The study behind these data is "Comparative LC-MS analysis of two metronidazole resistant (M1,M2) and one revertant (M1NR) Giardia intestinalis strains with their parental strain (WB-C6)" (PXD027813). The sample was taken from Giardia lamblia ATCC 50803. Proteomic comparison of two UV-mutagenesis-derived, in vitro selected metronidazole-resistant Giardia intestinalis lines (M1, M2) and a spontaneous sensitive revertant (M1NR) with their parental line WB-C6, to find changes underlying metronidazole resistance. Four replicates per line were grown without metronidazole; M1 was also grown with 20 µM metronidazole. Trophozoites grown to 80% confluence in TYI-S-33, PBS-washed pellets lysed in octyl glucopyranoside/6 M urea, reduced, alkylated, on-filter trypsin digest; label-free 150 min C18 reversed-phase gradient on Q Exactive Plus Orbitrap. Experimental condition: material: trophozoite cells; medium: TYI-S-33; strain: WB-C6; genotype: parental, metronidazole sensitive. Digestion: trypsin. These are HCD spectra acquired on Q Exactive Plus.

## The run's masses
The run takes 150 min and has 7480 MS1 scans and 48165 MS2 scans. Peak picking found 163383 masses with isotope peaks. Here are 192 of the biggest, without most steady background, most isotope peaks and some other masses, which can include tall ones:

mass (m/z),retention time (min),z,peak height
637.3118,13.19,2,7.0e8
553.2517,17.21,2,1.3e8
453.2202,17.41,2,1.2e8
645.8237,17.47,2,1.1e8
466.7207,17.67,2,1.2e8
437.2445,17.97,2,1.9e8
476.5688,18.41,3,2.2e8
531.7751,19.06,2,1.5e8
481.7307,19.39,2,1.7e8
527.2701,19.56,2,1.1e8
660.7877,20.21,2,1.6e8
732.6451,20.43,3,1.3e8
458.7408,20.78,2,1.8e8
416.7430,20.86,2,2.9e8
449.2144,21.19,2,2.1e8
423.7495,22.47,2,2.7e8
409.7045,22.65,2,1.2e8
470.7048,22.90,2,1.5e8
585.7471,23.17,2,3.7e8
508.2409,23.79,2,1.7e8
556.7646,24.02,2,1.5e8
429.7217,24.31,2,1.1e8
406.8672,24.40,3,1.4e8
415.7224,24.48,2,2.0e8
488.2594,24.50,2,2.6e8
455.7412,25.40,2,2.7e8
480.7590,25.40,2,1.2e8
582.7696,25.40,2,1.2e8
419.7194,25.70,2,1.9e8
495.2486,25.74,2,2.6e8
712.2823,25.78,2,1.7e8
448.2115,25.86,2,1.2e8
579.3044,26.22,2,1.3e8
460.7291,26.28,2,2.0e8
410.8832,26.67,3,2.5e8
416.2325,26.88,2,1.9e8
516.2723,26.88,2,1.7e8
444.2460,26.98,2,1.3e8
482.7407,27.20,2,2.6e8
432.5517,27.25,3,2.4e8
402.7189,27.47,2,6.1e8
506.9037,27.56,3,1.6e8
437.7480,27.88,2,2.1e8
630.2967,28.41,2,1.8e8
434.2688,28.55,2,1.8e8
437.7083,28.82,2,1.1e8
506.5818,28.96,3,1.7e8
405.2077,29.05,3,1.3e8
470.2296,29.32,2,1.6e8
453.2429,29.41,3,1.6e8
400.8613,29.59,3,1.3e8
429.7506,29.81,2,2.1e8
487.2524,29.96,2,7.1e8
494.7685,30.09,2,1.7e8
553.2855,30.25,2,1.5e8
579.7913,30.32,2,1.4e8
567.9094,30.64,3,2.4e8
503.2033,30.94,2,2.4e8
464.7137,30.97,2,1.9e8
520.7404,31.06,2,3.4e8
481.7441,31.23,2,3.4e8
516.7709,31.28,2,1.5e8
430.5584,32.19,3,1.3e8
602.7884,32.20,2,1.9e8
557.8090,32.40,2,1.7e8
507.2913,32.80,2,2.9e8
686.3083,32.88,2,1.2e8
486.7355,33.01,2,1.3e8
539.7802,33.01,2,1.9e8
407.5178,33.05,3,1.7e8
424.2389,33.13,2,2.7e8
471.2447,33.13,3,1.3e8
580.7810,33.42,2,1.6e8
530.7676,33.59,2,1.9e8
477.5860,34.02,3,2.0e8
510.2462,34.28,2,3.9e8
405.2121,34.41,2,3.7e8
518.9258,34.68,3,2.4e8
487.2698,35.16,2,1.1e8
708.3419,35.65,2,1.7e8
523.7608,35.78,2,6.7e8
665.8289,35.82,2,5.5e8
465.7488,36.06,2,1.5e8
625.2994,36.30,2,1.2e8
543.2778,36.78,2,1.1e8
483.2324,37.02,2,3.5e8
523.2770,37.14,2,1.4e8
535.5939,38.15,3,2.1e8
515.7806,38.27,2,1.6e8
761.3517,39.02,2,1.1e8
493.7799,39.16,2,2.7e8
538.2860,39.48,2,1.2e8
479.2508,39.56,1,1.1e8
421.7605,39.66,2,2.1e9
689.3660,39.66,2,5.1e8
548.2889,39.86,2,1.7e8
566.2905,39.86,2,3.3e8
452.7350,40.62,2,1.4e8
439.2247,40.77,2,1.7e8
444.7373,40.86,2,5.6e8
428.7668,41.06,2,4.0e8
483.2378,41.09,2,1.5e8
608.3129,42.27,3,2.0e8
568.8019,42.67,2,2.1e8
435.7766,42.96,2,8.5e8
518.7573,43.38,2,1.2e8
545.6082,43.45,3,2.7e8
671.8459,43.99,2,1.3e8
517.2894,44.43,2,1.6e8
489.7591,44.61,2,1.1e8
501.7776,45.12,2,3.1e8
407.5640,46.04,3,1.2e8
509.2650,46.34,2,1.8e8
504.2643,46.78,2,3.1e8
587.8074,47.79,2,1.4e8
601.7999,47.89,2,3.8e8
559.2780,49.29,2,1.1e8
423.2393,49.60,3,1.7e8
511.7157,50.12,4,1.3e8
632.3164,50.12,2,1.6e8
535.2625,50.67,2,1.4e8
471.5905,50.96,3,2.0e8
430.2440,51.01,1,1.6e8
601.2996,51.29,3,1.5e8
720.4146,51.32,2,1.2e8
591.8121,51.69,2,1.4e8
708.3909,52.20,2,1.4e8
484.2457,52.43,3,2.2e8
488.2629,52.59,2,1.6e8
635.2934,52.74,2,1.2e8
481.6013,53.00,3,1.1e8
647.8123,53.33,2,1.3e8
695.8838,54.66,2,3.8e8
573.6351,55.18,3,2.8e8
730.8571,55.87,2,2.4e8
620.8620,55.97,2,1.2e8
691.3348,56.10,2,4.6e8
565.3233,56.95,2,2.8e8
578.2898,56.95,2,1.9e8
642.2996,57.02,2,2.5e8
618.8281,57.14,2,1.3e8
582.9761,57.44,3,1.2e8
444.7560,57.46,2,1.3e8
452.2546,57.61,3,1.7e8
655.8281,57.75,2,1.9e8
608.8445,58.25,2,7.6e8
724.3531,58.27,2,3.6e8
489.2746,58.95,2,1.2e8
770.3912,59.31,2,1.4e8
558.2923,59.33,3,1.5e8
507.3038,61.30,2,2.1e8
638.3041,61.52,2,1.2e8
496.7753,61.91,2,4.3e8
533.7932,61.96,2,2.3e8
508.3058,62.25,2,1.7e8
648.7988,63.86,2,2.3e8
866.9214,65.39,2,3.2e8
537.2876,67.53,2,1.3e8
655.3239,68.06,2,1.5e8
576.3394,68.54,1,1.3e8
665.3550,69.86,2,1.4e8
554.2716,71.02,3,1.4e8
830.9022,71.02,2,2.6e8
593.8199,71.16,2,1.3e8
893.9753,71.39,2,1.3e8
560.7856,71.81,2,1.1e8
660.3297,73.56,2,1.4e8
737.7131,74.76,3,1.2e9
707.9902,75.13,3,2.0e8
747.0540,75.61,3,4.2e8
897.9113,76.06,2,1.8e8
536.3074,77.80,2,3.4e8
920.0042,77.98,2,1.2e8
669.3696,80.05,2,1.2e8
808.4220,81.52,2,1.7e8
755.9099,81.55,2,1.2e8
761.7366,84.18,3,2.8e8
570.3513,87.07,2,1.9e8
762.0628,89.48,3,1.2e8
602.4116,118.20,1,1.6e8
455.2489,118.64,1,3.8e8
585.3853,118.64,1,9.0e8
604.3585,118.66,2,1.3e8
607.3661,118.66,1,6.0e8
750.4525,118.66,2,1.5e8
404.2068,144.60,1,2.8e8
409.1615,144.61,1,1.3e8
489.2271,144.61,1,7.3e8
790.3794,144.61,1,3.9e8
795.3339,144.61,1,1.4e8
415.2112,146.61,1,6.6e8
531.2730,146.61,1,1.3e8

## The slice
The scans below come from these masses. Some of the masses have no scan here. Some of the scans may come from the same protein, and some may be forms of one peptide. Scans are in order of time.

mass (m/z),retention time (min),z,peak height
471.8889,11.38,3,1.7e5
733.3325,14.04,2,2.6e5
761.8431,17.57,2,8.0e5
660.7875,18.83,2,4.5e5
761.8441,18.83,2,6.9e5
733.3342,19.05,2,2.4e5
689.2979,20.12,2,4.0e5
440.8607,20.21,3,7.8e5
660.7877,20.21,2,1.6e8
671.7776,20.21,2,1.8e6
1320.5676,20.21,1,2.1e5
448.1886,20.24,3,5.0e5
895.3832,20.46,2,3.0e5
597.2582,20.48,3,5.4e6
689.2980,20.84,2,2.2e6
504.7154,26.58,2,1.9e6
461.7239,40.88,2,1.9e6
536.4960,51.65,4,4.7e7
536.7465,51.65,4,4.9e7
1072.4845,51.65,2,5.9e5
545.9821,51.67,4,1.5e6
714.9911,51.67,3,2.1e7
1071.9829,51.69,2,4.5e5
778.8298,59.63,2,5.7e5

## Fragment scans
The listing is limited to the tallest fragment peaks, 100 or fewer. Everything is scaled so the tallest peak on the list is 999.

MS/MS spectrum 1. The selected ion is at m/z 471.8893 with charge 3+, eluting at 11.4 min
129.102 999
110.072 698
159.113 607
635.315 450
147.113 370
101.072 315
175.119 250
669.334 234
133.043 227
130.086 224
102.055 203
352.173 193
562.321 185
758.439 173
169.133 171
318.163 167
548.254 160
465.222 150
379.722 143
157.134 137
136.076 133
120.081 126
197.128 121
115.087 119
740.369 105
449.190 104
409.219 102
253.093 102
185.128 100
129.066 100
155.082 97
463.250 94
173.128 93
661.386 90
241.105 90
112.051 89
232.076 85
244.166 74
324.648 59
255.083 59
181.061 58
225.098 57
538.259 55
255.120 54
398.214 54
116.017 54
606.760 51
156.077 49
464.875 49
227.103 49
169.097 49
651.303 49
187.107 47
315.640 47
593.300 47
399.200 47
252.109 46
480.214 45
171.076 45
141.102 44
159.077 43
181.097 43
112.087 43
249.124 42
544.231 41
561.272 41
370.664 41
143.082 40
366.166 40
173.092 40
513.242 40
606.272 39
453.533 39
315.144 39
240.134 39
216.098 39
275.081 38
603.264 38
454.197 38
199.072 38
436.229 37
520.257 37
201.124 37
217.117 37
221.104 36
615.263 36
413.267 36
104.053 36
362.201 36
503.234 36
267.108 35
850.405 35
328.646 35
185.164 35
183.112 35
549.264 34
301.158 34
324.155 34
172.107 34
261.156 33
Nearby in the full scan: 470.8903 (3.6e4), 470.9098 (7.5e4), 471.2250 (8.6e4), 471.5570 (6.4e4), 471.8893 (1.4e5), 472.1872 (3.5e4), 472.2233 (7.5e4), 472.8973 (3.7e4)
First choice: IAC(cam)NNTAGVDHNK (85%); other (15%)
Source protein: VSP AS8 (GL50803_0040591, A0A644F515)
Peak assignments:
  110.072 imm H
  129.102 y1-H2O
  130.086 y1-NH3
  133.043 imm C(cam)
  147.113 y1
  157.134 a2
  185.128 b2
  261.156 y2
  398.214 y3
  513.242 y4
  606.760 y11-NH3++
  669.334 y6
  740.369 y7

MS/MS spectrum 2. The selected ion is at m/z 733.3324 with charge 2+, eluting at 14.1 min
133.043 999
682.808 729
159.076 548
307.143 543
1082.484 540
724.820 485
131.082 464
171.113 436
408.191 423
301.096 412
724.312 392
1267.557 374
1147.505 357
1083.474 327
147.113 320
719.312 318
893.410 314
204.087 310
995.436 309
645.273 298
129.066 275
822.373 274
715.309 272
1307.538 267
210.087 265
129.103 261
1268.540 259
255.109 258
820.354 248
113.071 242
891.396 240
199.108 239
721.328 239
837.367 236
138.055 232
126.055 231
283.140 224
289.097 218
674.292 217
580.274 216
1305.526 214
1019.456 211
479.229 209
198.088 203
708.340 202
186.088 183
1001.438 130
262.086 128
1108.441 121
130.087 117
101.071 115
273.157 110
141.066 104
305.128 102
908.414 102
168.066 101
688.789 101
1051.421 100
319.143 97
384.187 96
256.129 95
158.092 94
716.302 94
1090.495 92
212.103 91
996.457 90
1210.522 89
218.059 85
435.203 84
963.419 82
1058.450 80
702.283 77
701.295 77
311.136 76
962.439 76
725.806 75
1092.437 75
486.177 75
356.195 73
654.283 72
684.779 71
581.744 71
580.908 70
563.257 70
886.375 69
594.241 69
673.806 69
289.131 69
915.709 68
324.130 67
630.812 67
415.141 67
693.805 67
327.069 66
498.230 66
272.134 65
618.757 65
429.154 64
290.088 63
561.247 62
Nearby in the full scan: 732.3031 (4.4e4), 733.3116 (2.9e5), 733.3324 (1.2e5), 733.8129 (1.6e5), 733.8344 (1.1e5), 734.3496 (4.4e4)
First choice: TPGQSSAEQTATC(cam)K (99%)
Source protein: VSP AS8 (GL50803_0040591, A0A644F515)
Peak assignments:
  101.071 imm Q
  129.103 y1-H2O
  130.087 y1-NH3
  133.043 imm C(cam)
  147.113 y1
  171.113 a2
  199.108 b2
  256.129 b3
  283.140 internal PGQ
  289.131 y2-H2O
  307.143 y2
  356.195 a4
  384.187 b4
  408.191 y3
  479.229 y4
  498.230 y9++
  580.274 y5
  673.806 y13-H2O++
  674.292 y13-NH3++
  682.808 y13++
  708.340 y6
  724.820 prec-NH3++
  820.354 y7-NH3
  837.367 y7
  891.396 y8-NH3
  908.414 y8
  995.436 y9
  1082.484 y10
  1210.522 y11
  1267.557 y12

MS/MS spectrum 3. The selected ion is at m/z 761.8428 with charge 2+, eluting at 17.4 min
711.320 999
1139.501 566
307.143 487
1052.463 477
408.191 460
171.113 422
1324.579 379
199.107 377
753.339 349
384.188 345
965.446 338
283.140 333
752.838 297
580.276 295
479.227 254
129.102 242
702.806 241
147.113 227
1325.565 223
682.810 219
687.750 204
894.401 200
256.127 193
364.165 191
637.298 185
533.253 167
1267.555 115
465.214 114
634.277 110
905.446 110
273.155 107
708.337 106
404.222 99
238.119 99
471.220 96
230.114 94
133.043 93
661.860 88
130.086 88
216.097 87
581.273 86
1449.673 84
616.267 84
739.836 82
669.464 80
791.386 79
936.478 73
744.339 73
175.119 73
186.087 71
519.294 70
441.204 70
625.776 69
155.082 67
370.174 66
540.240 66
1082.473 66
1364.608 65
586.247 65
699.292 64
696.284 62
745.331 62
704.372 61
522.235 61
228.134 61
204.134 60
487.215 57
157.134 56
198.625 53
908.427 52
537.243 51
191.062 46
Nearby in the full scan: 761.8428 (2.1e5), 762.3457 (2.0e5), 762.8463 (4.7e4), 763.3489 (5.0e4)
Compared with scan 2, this peptide measures about 57.02 Da heavier. Recurring here: scan 2's b3, b4, y1, y2, y3, y4, y5 and y6. Shifted by that mass: that scan's y7 to 894.401, y9 to 1052.463, y10 to 1139.501, y11 to 1267.555, y12 to 1324.579.
First choice: TPGQSSAE(cam)QTATC(cam)K (75%); other (25%)
Source protein: VSP AS8 (GL50803_0040591, A0A644F515), if the peptide is right
Peak assignments:
  129.102 y1-H2O
  130.086 y1-NH3
  133.043 imm C(cam)
  147.113 y1
  155.082 internal PG
  171.113 a2
  186.087 internal GQ
  199.107 b2
  216.097 internal QS
  228.134 a3
  230.114 internal QT
  238.119 b3-H2O
  256.127 b3
  283.140 internal PGQ
  307.143 y2
  370.174 internal PGQS
  384.188 b4
  408.191 y3
  471.220 b5
  479.227 y4
  487.215 internal AE(cam)QT
  540.240 b6-H2O
  580.276 y5
  625.776 y11-NH3++
  634.277 y11++
  702.806 y13-NH3++
  708.337 y6
  711.320 y13++
  752.838 prec-H2O++
  753.339 prec-H2O++ 13C
  894.401 y7
  1052.463 y9
  1139.501 y10
  1267.555 y11
  1324.579 y12

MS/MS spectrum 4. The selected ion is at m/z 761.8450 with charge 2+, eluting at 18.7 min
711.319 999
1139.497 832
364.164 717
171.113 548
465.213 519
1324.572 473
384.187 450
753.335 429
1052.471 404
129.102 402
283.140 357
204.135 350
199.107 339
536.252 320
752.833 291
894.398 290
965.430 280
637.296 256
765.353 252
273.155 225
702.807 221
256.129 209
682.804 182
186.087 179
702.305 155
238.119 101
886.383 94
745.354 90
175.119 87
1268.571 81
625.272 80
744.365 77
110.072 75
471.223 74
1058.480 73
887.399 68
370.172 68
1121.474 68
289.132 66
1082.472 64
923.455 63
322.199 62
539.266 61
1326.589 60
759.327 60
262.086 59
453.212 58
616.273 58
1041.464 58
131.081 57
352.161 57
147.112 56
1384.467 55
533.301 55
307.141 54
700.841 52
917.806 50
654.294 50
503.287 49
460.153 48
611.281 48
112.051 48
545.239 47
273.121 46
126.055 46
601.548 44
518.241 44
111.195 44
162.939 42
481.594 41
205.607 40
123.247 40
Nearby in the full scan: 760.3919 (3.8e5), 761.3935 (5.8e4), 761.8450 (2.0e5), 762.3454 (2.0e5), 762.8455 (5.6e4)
First choice: not identified

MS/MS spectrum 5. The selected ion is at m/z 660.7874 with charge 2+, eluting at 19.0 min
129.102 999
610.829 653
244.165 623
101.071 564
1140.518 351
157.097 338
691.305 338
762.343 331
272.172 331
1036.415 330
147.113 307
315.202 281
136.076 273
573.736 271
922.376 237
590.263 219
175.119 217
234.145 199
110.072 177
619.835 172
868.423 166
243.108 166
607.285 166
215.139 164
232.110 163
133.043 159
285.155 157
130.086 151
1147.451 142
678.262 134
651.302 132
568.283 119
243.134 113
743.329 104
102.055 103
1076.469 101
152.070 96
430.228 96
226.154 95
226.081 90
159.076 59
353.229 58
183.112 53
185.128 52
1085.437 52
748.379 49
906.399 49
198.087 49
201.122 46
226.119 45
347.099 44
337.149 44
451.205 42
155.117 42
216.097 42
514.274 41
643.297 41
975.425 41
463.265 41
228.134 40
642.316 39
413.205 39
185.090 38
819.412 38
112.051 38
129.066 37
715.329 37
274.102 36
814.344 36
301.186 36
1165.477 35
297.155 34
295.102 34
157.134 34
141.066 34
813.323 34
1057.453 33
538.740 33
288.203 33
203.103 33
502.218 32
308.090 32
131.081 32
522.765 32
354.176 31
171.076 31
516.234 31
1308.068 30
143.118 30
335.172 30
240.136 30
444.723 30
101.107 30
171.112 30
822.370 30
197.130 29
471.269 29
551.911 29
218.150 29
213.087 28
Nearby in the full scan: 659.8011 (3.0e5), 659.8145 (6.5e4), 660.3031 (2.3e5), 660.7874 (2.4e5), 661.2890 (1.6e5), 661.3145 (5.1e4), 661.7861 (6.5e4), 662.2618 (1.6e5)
First choice: GVQNC(cam)ATC(cam)DAPK (99%)
Source protein: VSP AS8 (GL50803_0040591, A0A644F515)
Peak assignments:
  101.071 imm Q
  101.107 imm K
  129.102 a2
  130.086 y1-NH3
  133.043 imm C(cam)
  147.113 y1
  157.097 b2
  226.154 y2-H2O
  228.134 internal VQ
  243.108 internal QN
  244.165 y2
  285.155 b3
  315.202 y3
  337.149 y6-H2O++
  347.099 internal C(cam)DA
  413.205 y4-NH3
  430.228 y4
  573.736 y10-H2O++
  590.263 y5
  691.305 y6
  762.343 y7
  922.376 y8
  1036.415 y9
  1147.451 y10-NH3

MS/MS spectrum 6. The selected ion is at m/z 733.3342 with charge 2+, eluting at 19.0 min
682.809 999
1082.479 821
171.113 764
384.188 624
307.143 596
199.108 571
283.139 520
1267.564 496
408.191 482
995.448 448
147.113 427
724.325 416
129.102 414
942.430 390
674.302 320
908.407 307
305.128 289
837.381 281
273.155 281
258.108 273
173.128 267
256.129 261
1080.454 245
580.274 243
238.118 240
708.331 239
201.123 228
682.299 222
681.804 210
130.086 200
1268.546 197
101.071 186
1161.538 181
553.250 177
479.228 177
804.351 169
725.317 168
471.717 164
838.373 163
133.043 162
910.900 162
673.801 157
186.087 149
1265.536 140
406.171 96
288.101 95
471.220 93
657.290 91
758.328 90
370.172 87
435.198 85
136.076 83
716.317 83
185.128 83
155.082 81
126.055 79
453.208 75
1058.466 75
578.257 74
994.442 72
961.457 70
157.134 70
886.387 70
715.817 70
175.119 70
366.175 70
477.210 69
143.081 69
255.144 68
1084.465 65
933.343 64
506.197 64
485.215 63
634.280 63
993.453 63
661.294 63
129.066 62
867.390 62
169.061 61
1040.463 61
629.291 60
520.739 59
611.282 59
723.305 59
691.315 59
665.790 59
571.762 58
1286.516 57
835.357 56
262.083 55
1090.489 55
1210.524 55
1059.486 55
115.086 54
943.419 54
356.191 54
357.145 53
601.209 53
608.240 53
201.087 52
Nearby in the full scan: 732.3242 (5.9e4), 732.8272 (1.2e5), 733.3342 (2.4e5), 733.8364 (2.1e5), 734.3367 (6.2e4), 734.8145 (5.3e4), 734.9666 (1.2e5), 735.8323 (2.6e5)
Same precursor as scan 2, but 5 min later. Recurring here: that scan's y6, y7, y8, y9, y10, y11, y12 and y13++.
First choice: TPGQSSAEQTATC(cam)K (99%)
Source protein: VSP AS8 (GL50803_0040591, A0A644F515)
Peak assignments:
  101.071 imm Q
  129.102 y1-H2O
  130.086 y1-NH3
  133.043 imm C(cam)
  147.113 y1
  155.082 internal PG
  171.113 a2
  186.087 internal GQ
  199.108 b2
  201.087 internal AE
  238.118 b3-H2O
  256.129 b3
  258.108 internal EQ
  262.083 internal TC(cam)
  283.139 internal PGQ
  307.143 y2
  356.191 a4
  366.175 b4-H2O
  370.172 internal PGQS
  384.188 b4
  408.191 y3
  453.208 b5-H2O
  471.220 b5
  479.228 y4
  580.274 y5
  611.282 b7-H2O
  629.291 b7
  634.280 y12++
  673.801 y13-H2O++
  674.302 y13-NH3++
  682.809 y13++
  691.315 y6-NH3
  708.331 y6
  724.325 prec-H2O++
  758.328 b8
  837.381 y7
  886.387 b9
  908.407 y8
  995.448 y9
  1040.463 b11-H2O
  1058.466 b11
  1082.479 y10
  1210.524 y11
  1267.564 y12

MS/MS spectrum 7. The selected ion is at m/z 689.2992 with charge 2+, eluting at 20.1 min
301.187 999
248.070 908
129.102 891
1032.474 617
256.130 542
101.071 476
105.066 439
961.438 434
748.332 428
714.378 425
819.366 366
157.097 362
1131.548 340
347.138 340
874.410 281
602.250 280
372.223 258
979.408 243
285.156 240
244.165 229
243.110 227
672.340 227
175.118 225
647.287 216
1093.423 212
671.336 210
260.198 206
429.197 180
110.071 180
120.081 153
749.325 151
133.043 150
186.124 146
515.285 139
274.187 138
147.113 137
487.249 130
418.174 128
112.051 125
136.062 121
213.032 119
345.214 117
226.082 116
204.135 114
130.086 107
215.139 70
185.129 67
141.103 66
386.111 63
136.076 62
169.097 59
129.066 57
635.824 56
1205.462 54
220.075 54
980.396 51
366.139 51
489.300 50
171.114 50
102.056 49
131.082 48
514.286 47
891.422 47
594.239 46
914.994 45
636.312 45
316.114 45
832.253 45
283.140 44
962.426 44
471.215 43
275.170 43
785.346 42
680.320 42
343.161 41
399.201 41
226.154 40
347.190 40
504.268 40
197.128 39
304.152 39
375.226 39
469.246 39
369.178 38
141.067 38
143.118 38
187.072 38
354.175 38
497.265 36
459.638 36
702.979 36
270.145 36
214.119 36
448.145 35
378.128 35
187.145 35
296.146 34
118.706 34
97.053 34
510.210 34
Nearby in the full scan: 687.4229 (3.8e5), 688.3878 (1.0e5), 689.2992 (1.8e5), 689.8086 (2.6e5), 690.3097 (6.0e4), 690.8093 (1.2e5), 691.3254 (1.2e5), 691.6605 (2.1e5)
First choice: GVQNC(cam)ATC(cam)D(cam)APK (25%); other (75%)
Source protein: VSP AS8 (GL50803_0040591, A0A644F515), if the peptide is right
Peak assignments:
  101.071 imm Q
  129.102 a2
  130.086 y1-NH3
  133.043 imm C(cam)
  147.113 y1
  157.097 b2
  226.154 y2-H2O
  244.165 y2
  285.156 b3
  399.201 b4
  469.246 y4-H2O
  487.249 y4
  602.250 y10-H2O++
  647.287 y5
  748.332 y6
  819.366 y7
  979.408 y8
  1093.423 y9

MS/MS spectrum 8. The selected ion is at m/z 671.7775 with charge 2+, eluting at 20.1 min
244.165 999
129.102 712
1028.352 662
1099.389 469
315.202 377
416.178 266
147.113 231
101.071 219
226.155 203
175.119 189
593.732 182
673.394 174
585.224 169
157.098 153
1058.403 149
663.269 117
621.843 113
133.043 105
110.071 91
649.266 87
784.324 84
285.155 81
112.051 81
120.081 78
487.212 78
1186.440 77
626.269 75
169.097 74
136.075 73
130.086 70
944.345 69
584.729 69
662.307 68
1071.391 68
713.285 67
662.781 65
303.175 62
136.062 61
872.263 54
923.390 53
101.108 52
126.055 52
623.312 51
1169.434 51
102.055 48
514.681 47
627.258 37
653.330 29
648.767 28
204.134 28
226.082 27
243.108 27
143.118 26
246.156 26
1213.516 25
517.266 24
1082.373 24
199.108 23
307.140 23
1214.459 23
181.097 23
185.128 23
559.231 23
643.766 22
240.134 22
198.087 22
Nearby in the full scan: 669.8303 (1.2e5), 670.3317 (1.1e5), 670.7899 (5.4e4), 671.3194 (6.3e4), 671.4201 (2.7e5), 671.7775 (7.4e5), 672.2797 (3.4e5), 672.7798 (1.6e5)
Relative to scan 5, the neutral mass is about 21.98 Da heavier. Shared peaks include that scan's b2, b3, y1, y2 and y3. Moved by the same mass: that scan's y6 to 713.285, y7 to 784.324, y8 to 944.345, y9 to 1058.403.
First choice: GVQNC(cam)ATC(cam)DAPK plus a sodium ion in place of a proton (+21.982 Da), site not determined (90%)
Source protein: VSP AS8 (GL50803_0040591, A0A644F515)
Peak assignments:
  101.071 imm Q
  101.108 imm K
  129.102 a2
  130.086 y1-NH3
  133.043 imm C(cam)
  147.113 y1
  157.098 b2
  169.097 internal AP
  226.155 y2-H2O
  243.108 internal QN
  244.165 y2
  285.155 b3
  315.202 y3
  559.231 b5
  584.729 y10-H2O++
  585.224 y10-NH3++
  593.732 y10++
  663.269 prec-NH3++
  713.285 y6
  784.324 y7
  944.345 y8
  1028.352 b9
  1058.403 y9
  1071.391 a10
  1082.373 b10-NH3
  1099.389 b10
  1169.434 y10-NH3

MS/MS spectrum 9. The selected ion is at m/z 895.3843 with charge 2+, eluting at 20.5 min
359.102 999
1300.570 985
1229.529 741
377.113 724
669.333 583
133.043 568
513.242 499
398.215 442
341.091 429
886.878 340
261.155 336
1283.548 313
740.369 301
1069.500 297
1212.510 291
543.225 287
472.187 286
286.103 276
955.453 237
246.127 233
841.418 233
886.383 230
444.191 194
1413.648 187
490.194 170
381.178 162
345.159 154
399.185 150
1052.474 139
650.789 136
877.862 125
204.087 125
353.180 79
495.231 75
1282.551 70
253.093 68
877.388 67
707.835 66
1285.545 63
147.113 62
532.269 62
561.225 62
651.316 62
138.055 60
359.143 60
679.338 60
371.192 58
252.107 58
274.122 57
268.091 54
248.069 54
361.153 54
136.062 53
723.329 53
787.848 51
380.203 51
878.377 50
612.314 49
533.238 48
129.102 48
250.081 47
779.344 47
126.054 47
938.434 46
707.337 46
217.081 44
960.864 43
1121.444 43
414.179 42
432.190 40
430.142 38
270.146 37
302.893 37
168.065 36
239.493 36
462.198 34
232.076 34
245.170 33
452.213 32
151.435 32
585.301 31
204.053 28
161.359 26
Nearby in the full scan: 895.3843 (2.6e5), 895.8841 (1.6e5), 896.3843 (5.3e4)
Relative to scan 1, the neutral mass is about 376.11 Da heavier. Recurring here: scan 1's y1, y2, y3, y4, y6 and y7. Shifted by that mass: that scan's b2 to 561.225 (b5 here).
First choice: ESC(cam)IAC(cam)NNTAGVDHNK (99%)
Source protein: VSP AS8 (GL50803_0040591, A0A644F515)
Peak assignments:
  129.102 y1-H2O
  133.043 imm C(cam)
  147.113 y1
  217.081 b2
  232.076 internal AC(cam)
  246.127 internal C(cam)I-CO
  248.069 internal SC(cam)
  252.107 internal HN
  253.093 internal DH
  261.155 y2
  274.122 internal C(cam)I
  345.159 internal C(cam)IA
  359.102 b3-H2O
  361.153 internal SC(cam)I
  377.113 b3
  380.203 y3-H2O
  398.215 y3
  432.190 internal SC(cam)IA
  462.198 a4
  472.187 b4-H2O
  490.194 b4
  495.231 y4-H2O
  513.242 y4
  533.238 a5
  543.225 b5-H2O
  561.225 b5
  612.314 y5
  650.789 y12++
  651.316 y6-H2O
  669.333 y6
  707.337 y13++
  707.835 y13++ 13C
  740.369 y7
  841.418 y8
  886.383 prec-H2O++
  886.878 prec-NH3++
  938.434 y9-NH3
  955.453 y9
  1052.474 y10-NH3
  1069.500 y10
  1121.444 b10
  1212.510 y11-NH3
  1229.529 y11
  1282.551 y12-H2O
  1283.548 y12-NH3
  1300.570 y12
  1413.648 y13

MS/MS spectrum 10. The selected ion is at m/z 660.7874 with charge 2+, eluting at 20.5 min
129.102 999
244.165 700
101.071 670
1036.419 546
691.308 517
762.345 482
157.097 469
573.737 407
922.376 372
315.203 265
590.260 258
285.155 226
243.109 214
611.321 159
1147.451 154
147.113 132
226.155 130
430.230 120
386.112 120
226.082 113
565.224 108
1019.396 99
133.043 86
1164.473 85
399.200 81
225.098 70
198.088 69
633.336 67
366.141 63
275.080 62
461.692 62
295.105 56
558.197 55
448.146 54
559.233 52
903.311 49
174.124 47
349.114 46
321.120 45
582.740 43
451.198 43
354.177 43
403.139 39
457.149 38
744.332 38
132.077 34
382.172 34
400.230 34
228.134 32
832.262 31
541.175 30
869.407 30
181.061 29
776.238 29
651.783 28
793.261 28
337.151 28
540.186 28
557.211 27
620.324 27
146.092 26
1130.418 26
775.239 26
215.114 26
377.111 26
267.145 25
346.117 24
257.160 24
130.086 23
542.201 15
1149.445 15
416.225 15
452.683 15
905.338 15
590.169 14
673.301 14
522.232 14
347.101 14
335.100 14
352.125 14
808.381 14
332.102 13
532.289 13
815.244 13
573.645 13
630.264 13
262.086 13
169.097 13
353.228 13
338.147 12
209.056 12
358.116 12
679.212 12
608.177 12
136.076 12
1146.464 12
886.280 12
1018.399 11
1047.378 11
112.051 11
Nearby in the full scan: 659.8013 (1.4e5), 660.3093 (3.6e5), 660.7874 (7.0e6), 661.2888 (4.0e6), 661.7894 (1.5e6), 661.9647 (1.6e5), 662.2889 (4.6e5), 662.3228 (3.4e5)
The same precursor as scan 5, but 2 min later. Recurring here: scan 5's y2, y3, y4, y5, y6, y7, y8 and y9.
First choice: GVQNC(cam)ATC(cam)DAPK (99%)
Source protein: VSP AS8 (GL50803_0040591, A0A644F515)
Peak assignments:
  101.071 imm Q
  129.102 a2
  130.086 y1-NH3
  133.043 imm C(cam)
  147.113 y1
  157.097 b2
  169.097 internal AP
  215.114 internal QN-CO
  226.155 y2-H2O
  228.134 internal VQ
  243.109 internal QN
  244.165 y2
  257.160 a3
  262.086 internal TC(cam)
  267.145 b3-H2O
  275.080 internal NC(cam)
  285.155 b3
  315.203 y3
  337.151 y6-H2O++
  346.117 internal NC(cam)A
  347.101 internal C(cam)DA
  377.111 internal TC(cam)D
  382.172 b4-NH3
  399.200 b4
  403.139 internal QNC(cam)
  430.230 y4
  448.146 internal ATC(cam)D
  452.683 y8-H2O++
  461.692 y8++
  542.201 b5-NH3
  559.233 b5
  573.737 y10-H2O++
  582.740 y10++
  590.260 y5
  630.264 b6
  651.783 prec-H2O++
  673.301 y6-H2O
  691.308 y6
  744.332 y7-H2O
  762.345 y7
  922.376 y8
  1018.399 y9-H2O
  1019.396 y9-NH3
  1036.419 y9
  1146.464 y10-H2O
  1147.451 y10-NH3
  1164.473 y10

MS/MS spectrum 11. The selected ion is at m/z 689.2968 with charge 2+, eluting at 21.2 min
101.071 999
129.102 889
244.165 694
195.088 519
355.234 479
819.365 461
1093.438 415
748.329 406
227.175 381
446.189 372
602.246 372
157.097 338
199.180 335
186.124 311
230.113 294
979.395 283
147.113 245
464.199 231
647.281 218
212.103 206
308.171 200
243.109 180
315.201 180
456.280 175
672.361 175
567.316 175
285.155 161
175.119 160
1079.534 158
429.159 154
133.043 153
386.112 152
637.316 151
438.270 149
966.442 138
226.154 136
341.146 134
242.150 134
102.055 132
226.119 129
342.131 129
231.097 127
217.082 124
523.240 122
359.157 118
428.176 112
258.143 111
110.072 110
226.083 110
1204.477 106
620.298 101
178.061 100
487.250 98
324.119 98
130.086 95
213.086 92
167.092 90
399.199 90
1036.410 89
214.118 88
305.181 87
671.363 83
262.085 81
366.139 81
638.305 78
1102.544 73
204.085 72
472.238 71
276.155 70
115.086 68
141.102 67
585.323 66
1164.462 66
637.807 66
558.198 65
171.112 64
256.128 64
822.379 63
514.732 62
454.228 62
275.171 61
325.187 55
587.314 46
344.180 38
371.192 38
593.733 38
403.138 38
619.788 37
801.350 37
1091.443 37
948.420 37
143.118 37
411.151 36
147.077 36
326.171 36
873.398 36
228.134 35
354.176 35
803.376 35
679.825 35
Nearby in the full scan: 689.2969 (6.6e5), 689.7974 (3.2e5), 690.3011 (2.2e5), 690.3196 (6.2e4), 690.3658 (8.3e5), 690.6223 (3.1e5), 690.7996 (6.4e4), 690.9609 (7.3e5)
Relative to scan 5, the neutral mass is about 57.02 Da heavier. Recurring here: that scan's b2, b3, y1, y2 and y3. Shifted by that mass: scan 5's y4 to 487.250, y5 to 647.281, y6 to 748.329, y7 to 819.365, y8 to 979.395.
First choice: GVQNC(cam)ATC(cam)D(cam)APK (90%)
Source protein: VSP AS8 (GL50803_0040591, A0A644F515)
Peak assignments:
  101.071 imm Q
  129.102 a2
  130.086 y1-NH3
  133.043 imm C(cam)
  147.113 y1
  157.097 b2
  226.154 y2-H2O
  244.165 y2
  285.155 b3
  315.201 y3
  341.146 internal D(cam)AP
  399.199 b4
  403.138 internal QNC(cam)
  487.250 y4
  602.246 y10-H2O++
  647.281 y5
  748.329 y6
  801.350 y7-H2O
  819.365 y7
  979.395 y8
  1093.438 y9
  1204.477 y10-NH3

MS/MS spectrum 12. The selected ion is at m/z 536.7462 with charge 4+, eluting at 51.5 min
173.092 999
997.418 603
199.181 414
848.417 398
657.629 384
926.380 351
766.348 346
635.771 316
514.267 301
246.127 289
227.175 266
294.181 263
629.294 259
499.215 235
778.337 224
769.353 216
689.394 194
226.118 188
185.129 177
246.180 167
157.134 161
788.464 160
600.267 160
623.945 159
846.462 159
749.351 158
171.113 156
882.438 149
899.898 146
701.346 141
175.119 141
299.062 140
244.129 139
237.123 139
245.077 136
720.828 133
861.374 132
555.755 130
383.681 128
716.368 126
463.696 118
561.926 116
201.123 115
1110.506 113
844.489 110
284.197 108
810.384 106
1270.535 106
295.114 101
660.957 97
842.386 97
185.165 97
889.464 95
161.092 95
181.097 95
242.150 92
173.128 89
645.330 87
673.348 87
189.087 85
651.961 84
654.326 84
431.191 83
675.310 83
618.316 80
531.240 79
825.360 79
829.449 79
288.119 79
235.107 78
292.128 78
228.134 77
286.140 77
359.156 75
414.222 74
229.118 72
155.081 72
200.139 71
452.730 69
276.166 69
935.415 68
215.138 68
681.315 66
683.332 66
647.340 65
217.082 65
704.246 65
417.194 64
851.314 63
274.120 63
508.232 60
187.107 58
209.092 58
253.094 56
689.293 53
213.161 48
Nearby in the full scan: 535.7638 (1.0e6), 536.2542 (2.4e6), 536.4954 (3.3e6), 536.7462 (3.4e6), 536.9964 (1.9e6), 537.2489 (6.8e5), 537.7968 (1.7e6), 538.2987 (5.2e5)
First choice: TATADKDGIC(cam)IAC(cam)HDGYFK as its M+1 isotope (99%)
Source protein: VSP AS8 (GL50803_0040591, A0A644F515)
Peak assignments:
  155.081 b2-H2O
  157.134 internal IA-CO
  171.113 internal GI
  173.092 b2
  185.129 internal IA
  244.129 internal DK
  246.127 internal IC(cam)-CO
  253.094 internal HD
  274.120 internal IC(cam)
  286.140 b6-NH3++
  288.119 internal TAD
  294.181 y2
  359.156 internal DKD
  383.681 y6++
  463.696 y7++
  499.215 y8++
  508.232 b10-H2O++
  514.267 y4
  555.755 y9++
  561.926 y14+++
  600.267 y15+++
  623.945 y16+++
  629.294 y5
  635.771 y10++
  657.629 y17+++
  681.315 y18+++
  720.828 y12++
  766.348 y6
  778.337 y13++
  842.386 y14++
  899.898 y15++
  926.380 y7
  935.415 y16++
  997.418 y8
  1110.506 y9
  1270.535 y10

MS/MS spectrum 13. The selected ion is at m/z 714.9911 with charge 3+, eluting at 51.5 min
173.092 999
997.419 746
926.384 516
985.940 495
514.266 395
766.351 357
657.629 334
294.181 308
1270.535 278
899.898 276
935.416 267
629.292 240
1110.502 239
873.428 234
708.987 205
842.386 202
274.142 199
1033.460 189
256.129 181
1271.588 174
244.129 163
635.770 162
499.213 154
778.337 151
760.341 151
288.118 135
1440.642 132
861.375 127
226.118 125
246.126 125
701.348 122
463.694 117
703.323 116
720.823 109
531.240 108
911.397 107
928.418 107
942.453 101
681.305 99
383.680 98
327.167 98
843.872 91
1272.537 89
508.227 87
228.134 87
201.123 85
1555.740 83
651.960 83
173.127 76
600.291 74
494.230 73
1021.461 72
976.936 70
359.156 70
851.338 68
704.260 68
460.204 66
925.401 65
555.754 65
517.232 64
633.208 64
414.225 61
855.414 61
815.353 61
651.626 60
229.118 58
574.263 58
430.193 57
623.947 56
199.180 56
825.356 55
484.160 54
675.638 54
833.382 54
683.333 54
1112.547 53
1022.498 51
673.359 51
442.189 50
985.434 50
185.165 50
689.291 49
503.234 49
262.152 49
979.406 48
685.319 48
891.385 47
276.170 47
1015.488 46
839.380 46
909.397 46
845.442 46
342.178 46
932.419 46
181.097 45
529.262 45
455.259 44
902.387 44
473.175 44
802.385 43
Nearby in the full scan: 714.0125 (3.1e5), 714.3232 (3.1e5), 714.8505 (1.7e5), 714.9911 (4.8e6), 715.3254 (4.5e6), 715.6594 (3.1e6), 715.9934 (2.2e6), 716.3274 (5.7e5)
First choice: TATADKDGIC(cam)IAC(cam)HDGYFK (99%)
Source protein: VSP AS8 (GL50803_0040591, A0A644F515)
Peak assignments:
  173.092 b2
  244.129 internal DK
  256.129 b3-H2O
  274.142 b3
  276.170 y2-H2O
  288.118 internal TAD
  294.181 y2
  327.167 b4-H2O
  359.156 internal DKD
  383.680 y6++
  430.193 internal ADKD
  442.189 b5-H2O
  460.204 b5
  463.694 y7++
  473.175 internal HDGY
  484.160 internal AC(cam)HD
  499.213 y8++
  508.227 b10-H2O++
  514.266 y4
  517.232 b10++
  555.754 y9++
  600.291 b12-H2O++
  623.947 y16+++
  629.292 y5
  635.770 y10++
  657.629 y17+++
  681.305 y18+++
  685.319 b7-H2O
  703.323 b7
  708.987 prec-H2O+++
  720.823 y12++
  760.341 b8
  766.351 y6
  778.337 y13++
  815.353 b15++
  833.382 y14-H2O++
  842.386 y14++
  843.872 b16++
  845.442 a9
  855.414 b9-H2O
  873.428 b9
  891.385 y15-NH3++
  899.898 y15++
  925.401 b17++
  926.384 y7
  935.416 y16++
  976.936 y17-H2O++
  979.406 y8-H2O
  985.940 y17++
  997.419 y8
  1021.461 y18++
  1033.460 b10
  1110.502 y9
  1270.535 y10
  1440.642 y12

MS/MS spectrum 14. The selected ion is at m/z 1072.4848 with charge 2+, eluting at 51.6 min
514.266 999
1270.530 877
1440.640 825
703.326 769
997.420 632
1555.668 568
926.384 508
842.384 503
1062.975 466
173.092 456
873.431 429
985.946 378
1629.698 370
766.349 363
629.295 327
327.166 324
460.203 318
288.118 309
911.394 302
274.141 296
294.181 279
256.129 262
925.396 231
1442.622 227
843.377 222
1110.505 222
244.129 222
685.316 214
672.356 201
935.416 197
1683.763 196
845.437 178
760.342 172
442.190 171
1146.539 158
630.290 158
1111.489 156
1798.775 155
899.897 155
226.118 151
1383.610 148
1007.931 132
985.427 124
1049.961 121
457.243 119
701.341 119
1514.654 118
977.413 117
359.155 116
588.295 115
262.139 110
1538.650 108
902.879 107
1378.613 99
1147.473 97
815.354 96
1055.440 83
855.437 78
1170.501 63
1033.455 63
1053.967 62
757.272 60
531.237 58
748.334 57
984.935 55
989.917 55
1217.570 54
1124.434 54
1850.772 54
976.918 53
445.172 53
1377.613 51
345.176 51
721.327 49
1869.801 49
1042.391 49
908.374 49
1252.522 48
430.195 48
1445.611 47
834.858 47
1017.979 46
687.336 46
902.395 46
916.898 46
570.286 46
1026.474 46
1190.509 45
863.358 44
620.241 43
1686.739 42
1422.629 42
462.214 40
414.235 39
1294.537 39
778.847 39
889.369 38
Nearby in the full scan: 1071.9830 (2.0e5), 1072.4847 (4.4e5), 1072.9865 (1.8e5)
First choice: TATADKDGIC(cam)IAC(cam)HDGYFK as its M+1 isotope (99%)
Source protein: VSP AS8 (GL50803_0040591, A0A644F515)
Peak assignments:
  173.092 b2
  244.129 internal DK
  256.129 b3-H2O
  274.141 b3
  288.118 internal TAD
  294.181 y2
  327.166 b4-H2O
  345.176 b4
  359.155 internal DKD
  414.235 internal KDGI
  430.195 internal ADKD
  442.190 b5-H2O
  457.243 y3
  460.203 b5
  514.266 y4
  570.286 b6-H2O
  588.295 b6
  629.295 y5
  685.316 b7-H2O
  703.326 b7
  748.334 y6-H2O
  760.342 b8
  766.349 y6
  815.354 b15++
  834.858 b16-H2O++
  842.384 y14++
  845.437 a9
  873.431 b9
  899.897 y15++
  908.374 y7-H2O
  925.396 b17++
  926.384 y7
  935.416 y16++
  985.946 y17++
  989.917 b18-H2O++
  997.420 y8
  1033.455 b10
  1062.975 prec-H2O++
  1110.505 y9
  1146.539 b11
  1217.570 b12
  1252.522 y10-H2O
  1270.530 y10
  1377.613 b13
  1378.613 b13 13C
  1383.610 y11
  1422.629 y12-H2O
  1440.640 y12
  1538.650 y13-NH3
  1555.668 y13
  1629.698 b15
  1683.763 y14
  1798.775 y15

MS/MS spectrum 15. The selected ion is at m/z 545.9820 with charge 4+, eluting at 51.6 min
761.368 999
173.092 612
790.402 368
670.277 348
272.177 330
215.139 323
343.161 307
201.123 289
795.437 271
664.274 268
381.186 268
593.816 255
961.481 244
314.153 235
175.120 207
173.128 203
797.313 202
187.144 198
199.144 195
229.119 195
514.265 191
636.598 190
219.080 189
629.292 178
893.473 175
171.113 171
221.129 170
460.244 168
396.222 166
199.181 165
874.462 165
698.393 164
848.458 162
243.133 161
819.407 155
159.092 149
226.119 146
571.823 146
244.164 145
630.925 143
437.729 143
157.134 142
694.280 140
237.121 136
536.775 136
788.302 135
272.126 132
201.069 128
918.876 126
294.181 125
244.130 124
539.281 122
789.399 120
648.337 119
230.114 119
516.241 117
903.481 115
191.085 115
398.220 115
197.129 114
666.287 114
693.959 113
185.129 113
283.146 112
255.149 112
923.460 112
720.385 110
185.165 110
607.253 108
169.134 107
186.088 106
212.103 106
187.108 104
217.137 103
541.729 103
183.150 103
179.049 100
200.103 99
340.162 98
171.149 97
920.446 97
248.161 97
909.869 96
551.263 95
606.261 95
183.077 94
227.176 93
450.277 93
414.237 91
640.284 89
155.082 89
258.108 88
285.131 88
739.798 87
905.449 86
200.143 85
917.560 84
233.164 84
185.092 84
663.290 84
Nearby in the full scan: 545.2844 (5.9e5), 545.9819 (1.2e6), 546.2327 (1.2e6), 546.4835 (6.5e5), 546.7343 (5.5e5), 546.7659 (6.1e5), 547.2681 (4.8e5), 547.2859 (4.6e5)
First choice: TATADKDGIC(cam)IAC(cam)HDGYFK, carrying a calcium ion in place of two protons (+37.947 Da) at an undetermined site (40%); other (60%)
Source protein: VSP AS8 (GL50803_0040591, A0A644F515), if the peptide is right
Peak assignments:
  155.082 b2-H2O
  173.092 b2
  294.181 y2
  514.265 y4
  541.729 prec-NH3++++
  629.292 y5
  636.598 y16+++
  670.277 y17+++
  693.959 y18+++
  788.302 y13-H2O++
  797.313 y13++
  909.869 y15-H2O++
  918.876 y15++

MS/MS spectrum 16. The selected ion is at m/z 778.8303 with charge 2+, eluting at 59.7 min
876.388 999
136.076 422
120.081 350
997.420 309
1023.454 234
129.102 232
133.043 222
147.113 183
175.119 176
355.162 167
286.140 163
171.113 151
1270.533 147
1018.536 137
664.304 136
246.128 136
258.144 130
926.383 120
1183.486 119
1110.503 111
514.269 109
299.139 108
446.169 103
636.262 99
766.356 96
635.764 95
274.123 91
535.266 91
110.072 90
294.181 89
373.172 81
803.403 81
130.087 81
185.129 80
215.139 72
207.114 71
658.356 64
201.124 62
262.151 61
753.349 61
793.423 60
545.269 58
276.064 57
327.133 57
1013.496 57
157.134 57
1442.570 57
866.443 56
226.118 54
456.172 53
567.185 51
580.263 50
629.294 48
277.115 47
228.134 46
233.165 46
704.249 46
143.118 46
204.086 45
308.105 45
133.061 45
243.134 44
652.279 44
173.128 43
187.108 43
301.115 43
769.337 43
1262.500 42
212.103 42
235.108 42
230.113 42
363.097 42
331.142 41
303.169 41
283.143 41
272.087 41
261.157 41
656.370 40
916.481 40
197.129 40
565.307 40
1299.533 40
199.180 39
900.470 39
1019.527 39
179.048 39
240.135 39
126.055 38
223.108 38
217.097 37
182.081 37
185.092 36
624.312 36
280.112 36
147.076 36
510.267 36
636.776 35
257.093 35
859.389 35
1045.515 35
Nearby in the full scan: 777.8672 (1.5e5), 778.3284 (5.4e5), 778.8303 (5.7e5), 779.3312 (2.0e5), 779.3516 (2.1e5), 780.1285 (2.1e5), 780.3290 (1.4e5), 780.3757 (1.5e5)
First choice: DGIC(cam)IAC(cam)HDGYFK as its M+1 isotope (90%)
Source protein: VSP AS8 (GL50803_0040591, A0A644F515)
Peak assignments:
  110.072 imm H
  120.081 imm F
  129.102 y1-H2O
  130.087 y1-NH3
  133.043 imm C(cam)
  136.076 imm Y
  147.113 y1
  258.144 a3
  286.140 b3
  294.181 y2
  331.142 internal GIC(cam)
  446.169 b4
  514.269 y4
  629.294 y5
  766.356 y6
  769.337 prec-H2O++
  926.383 y7
  997.420 y8
  1110.503 y9
  1262.500 b11
  1270.533 y10

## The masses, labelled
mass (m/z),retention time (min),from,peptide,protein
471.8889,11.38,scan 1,IAC(cam)NNTAGVDHNK,VSP AS8 (A0A644F515)
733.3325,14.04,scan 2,TPGQSSAEQTATC(cam)K,VSP AS8 (A0A644F515)
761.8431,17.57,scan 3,TPGQSSAE(cam)QTATC(cam)K (uncertain),"VSP AS8 (A0A644F515), if the peptide is right"
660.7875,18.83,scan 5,GVQNC(cam)ATC(cam)DAPK,VSP AS8 (A0A644F515)
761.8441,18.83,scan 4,unknown,-
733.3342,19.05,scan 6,TPGQSSAEQTATC(cam)K,VSP AS8 (A0A644F515)
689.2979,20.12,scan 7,GVQNC(cam)ATC(cam)D(cam)APK (only a guess),"VSP AS8 (A0A644F515), if the peptide is right"
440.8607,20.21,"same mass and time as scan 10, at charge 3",GVQNC(cam)ATC(cam)DAPK,VSP AS8 (A0A644F515)
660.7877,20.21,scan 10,GVQNC(cam)ATC(cam)DAPK,VSP AS8 (A0A644F515)
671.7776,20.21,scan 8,"GVQNC(cam)ATC(cam)DAPK plus a sodium ion in place of a proton (+21.982 Da), site not determined",VSP AS8 (A0A644F515)
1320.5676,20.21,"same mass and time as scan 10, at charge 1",GVQNC(cam)ATC(cam)DAPK,VSP AS8 (A0A644F515)
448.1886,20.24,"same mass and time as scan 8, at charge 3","GVQNC(cam)ATC(cam)DAPK, carrying a sodium ion in place of a proton (+21.982 Da) at an undetermined site",VSP AS8 (A0A644F515)
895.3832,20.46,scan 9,ESC(cam)IAC(cam)NNTAGVDHNK,VSP AS8 (A0A644F515)
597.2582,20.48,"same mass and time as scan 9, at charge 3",ESC(cam)IAC(cam)NNTAGVDHNK,VSP AS8 (A0A644F515)
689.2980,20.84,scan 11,GVQNC(cam)ATC(cam)D(cam)APK,VSP AS8 (A0A644F515)
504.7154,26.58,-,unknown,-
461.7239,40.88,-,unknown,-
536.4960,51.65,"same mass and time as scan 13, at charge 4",TATADKDGIC(cam)IAC(cam)HDGYFK,VSP AS8 (A0A644F515)
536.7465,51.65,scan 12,TATADKDGIC(cam)IAC(cam)HDGYFK as its M+1 isotope,VSP AS8 (A0A644F515)
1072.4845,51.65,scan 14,TATADKDGIC(cam)IAC(cam)HDGYFK as its M+1 isotope,VSP AS8 (A0A644F515)
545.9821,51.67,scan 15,"TATADKDGIC(cam)IAC(cam)HDGYFK and a calcium ion in place of two protons (+37.947 Da), position not fixed by the fragments (only a guess)","VSP AS8 (A0A644F515), if the peptide is right"
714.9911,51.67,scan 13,TATADKDGIC(cam)IAC(cam)HDGYFK,VSP AS8 (A0A644F515)
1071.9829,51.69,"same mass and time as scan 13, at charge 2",TATADKDGIC(cam)IAC(cam)HDGYFK,VSP AS8 (A0A644F515)
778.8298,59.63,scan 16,DGIC(cam)IAC(cam)HDGYFK as its M+1 isotope,VSP AS8 (A0A644F515)

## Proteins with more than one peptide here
- Scans 1, 2, 5, 6, 8, 9, 10, 11, 12, 13, 14 and 16: 6 peptides of VSP AS8 (GL50803_0040591, A0A644F515). These scans cover residues 112-130 and 141-182 of its 617 residues. Scans 3, 7 and 15 may belong here too.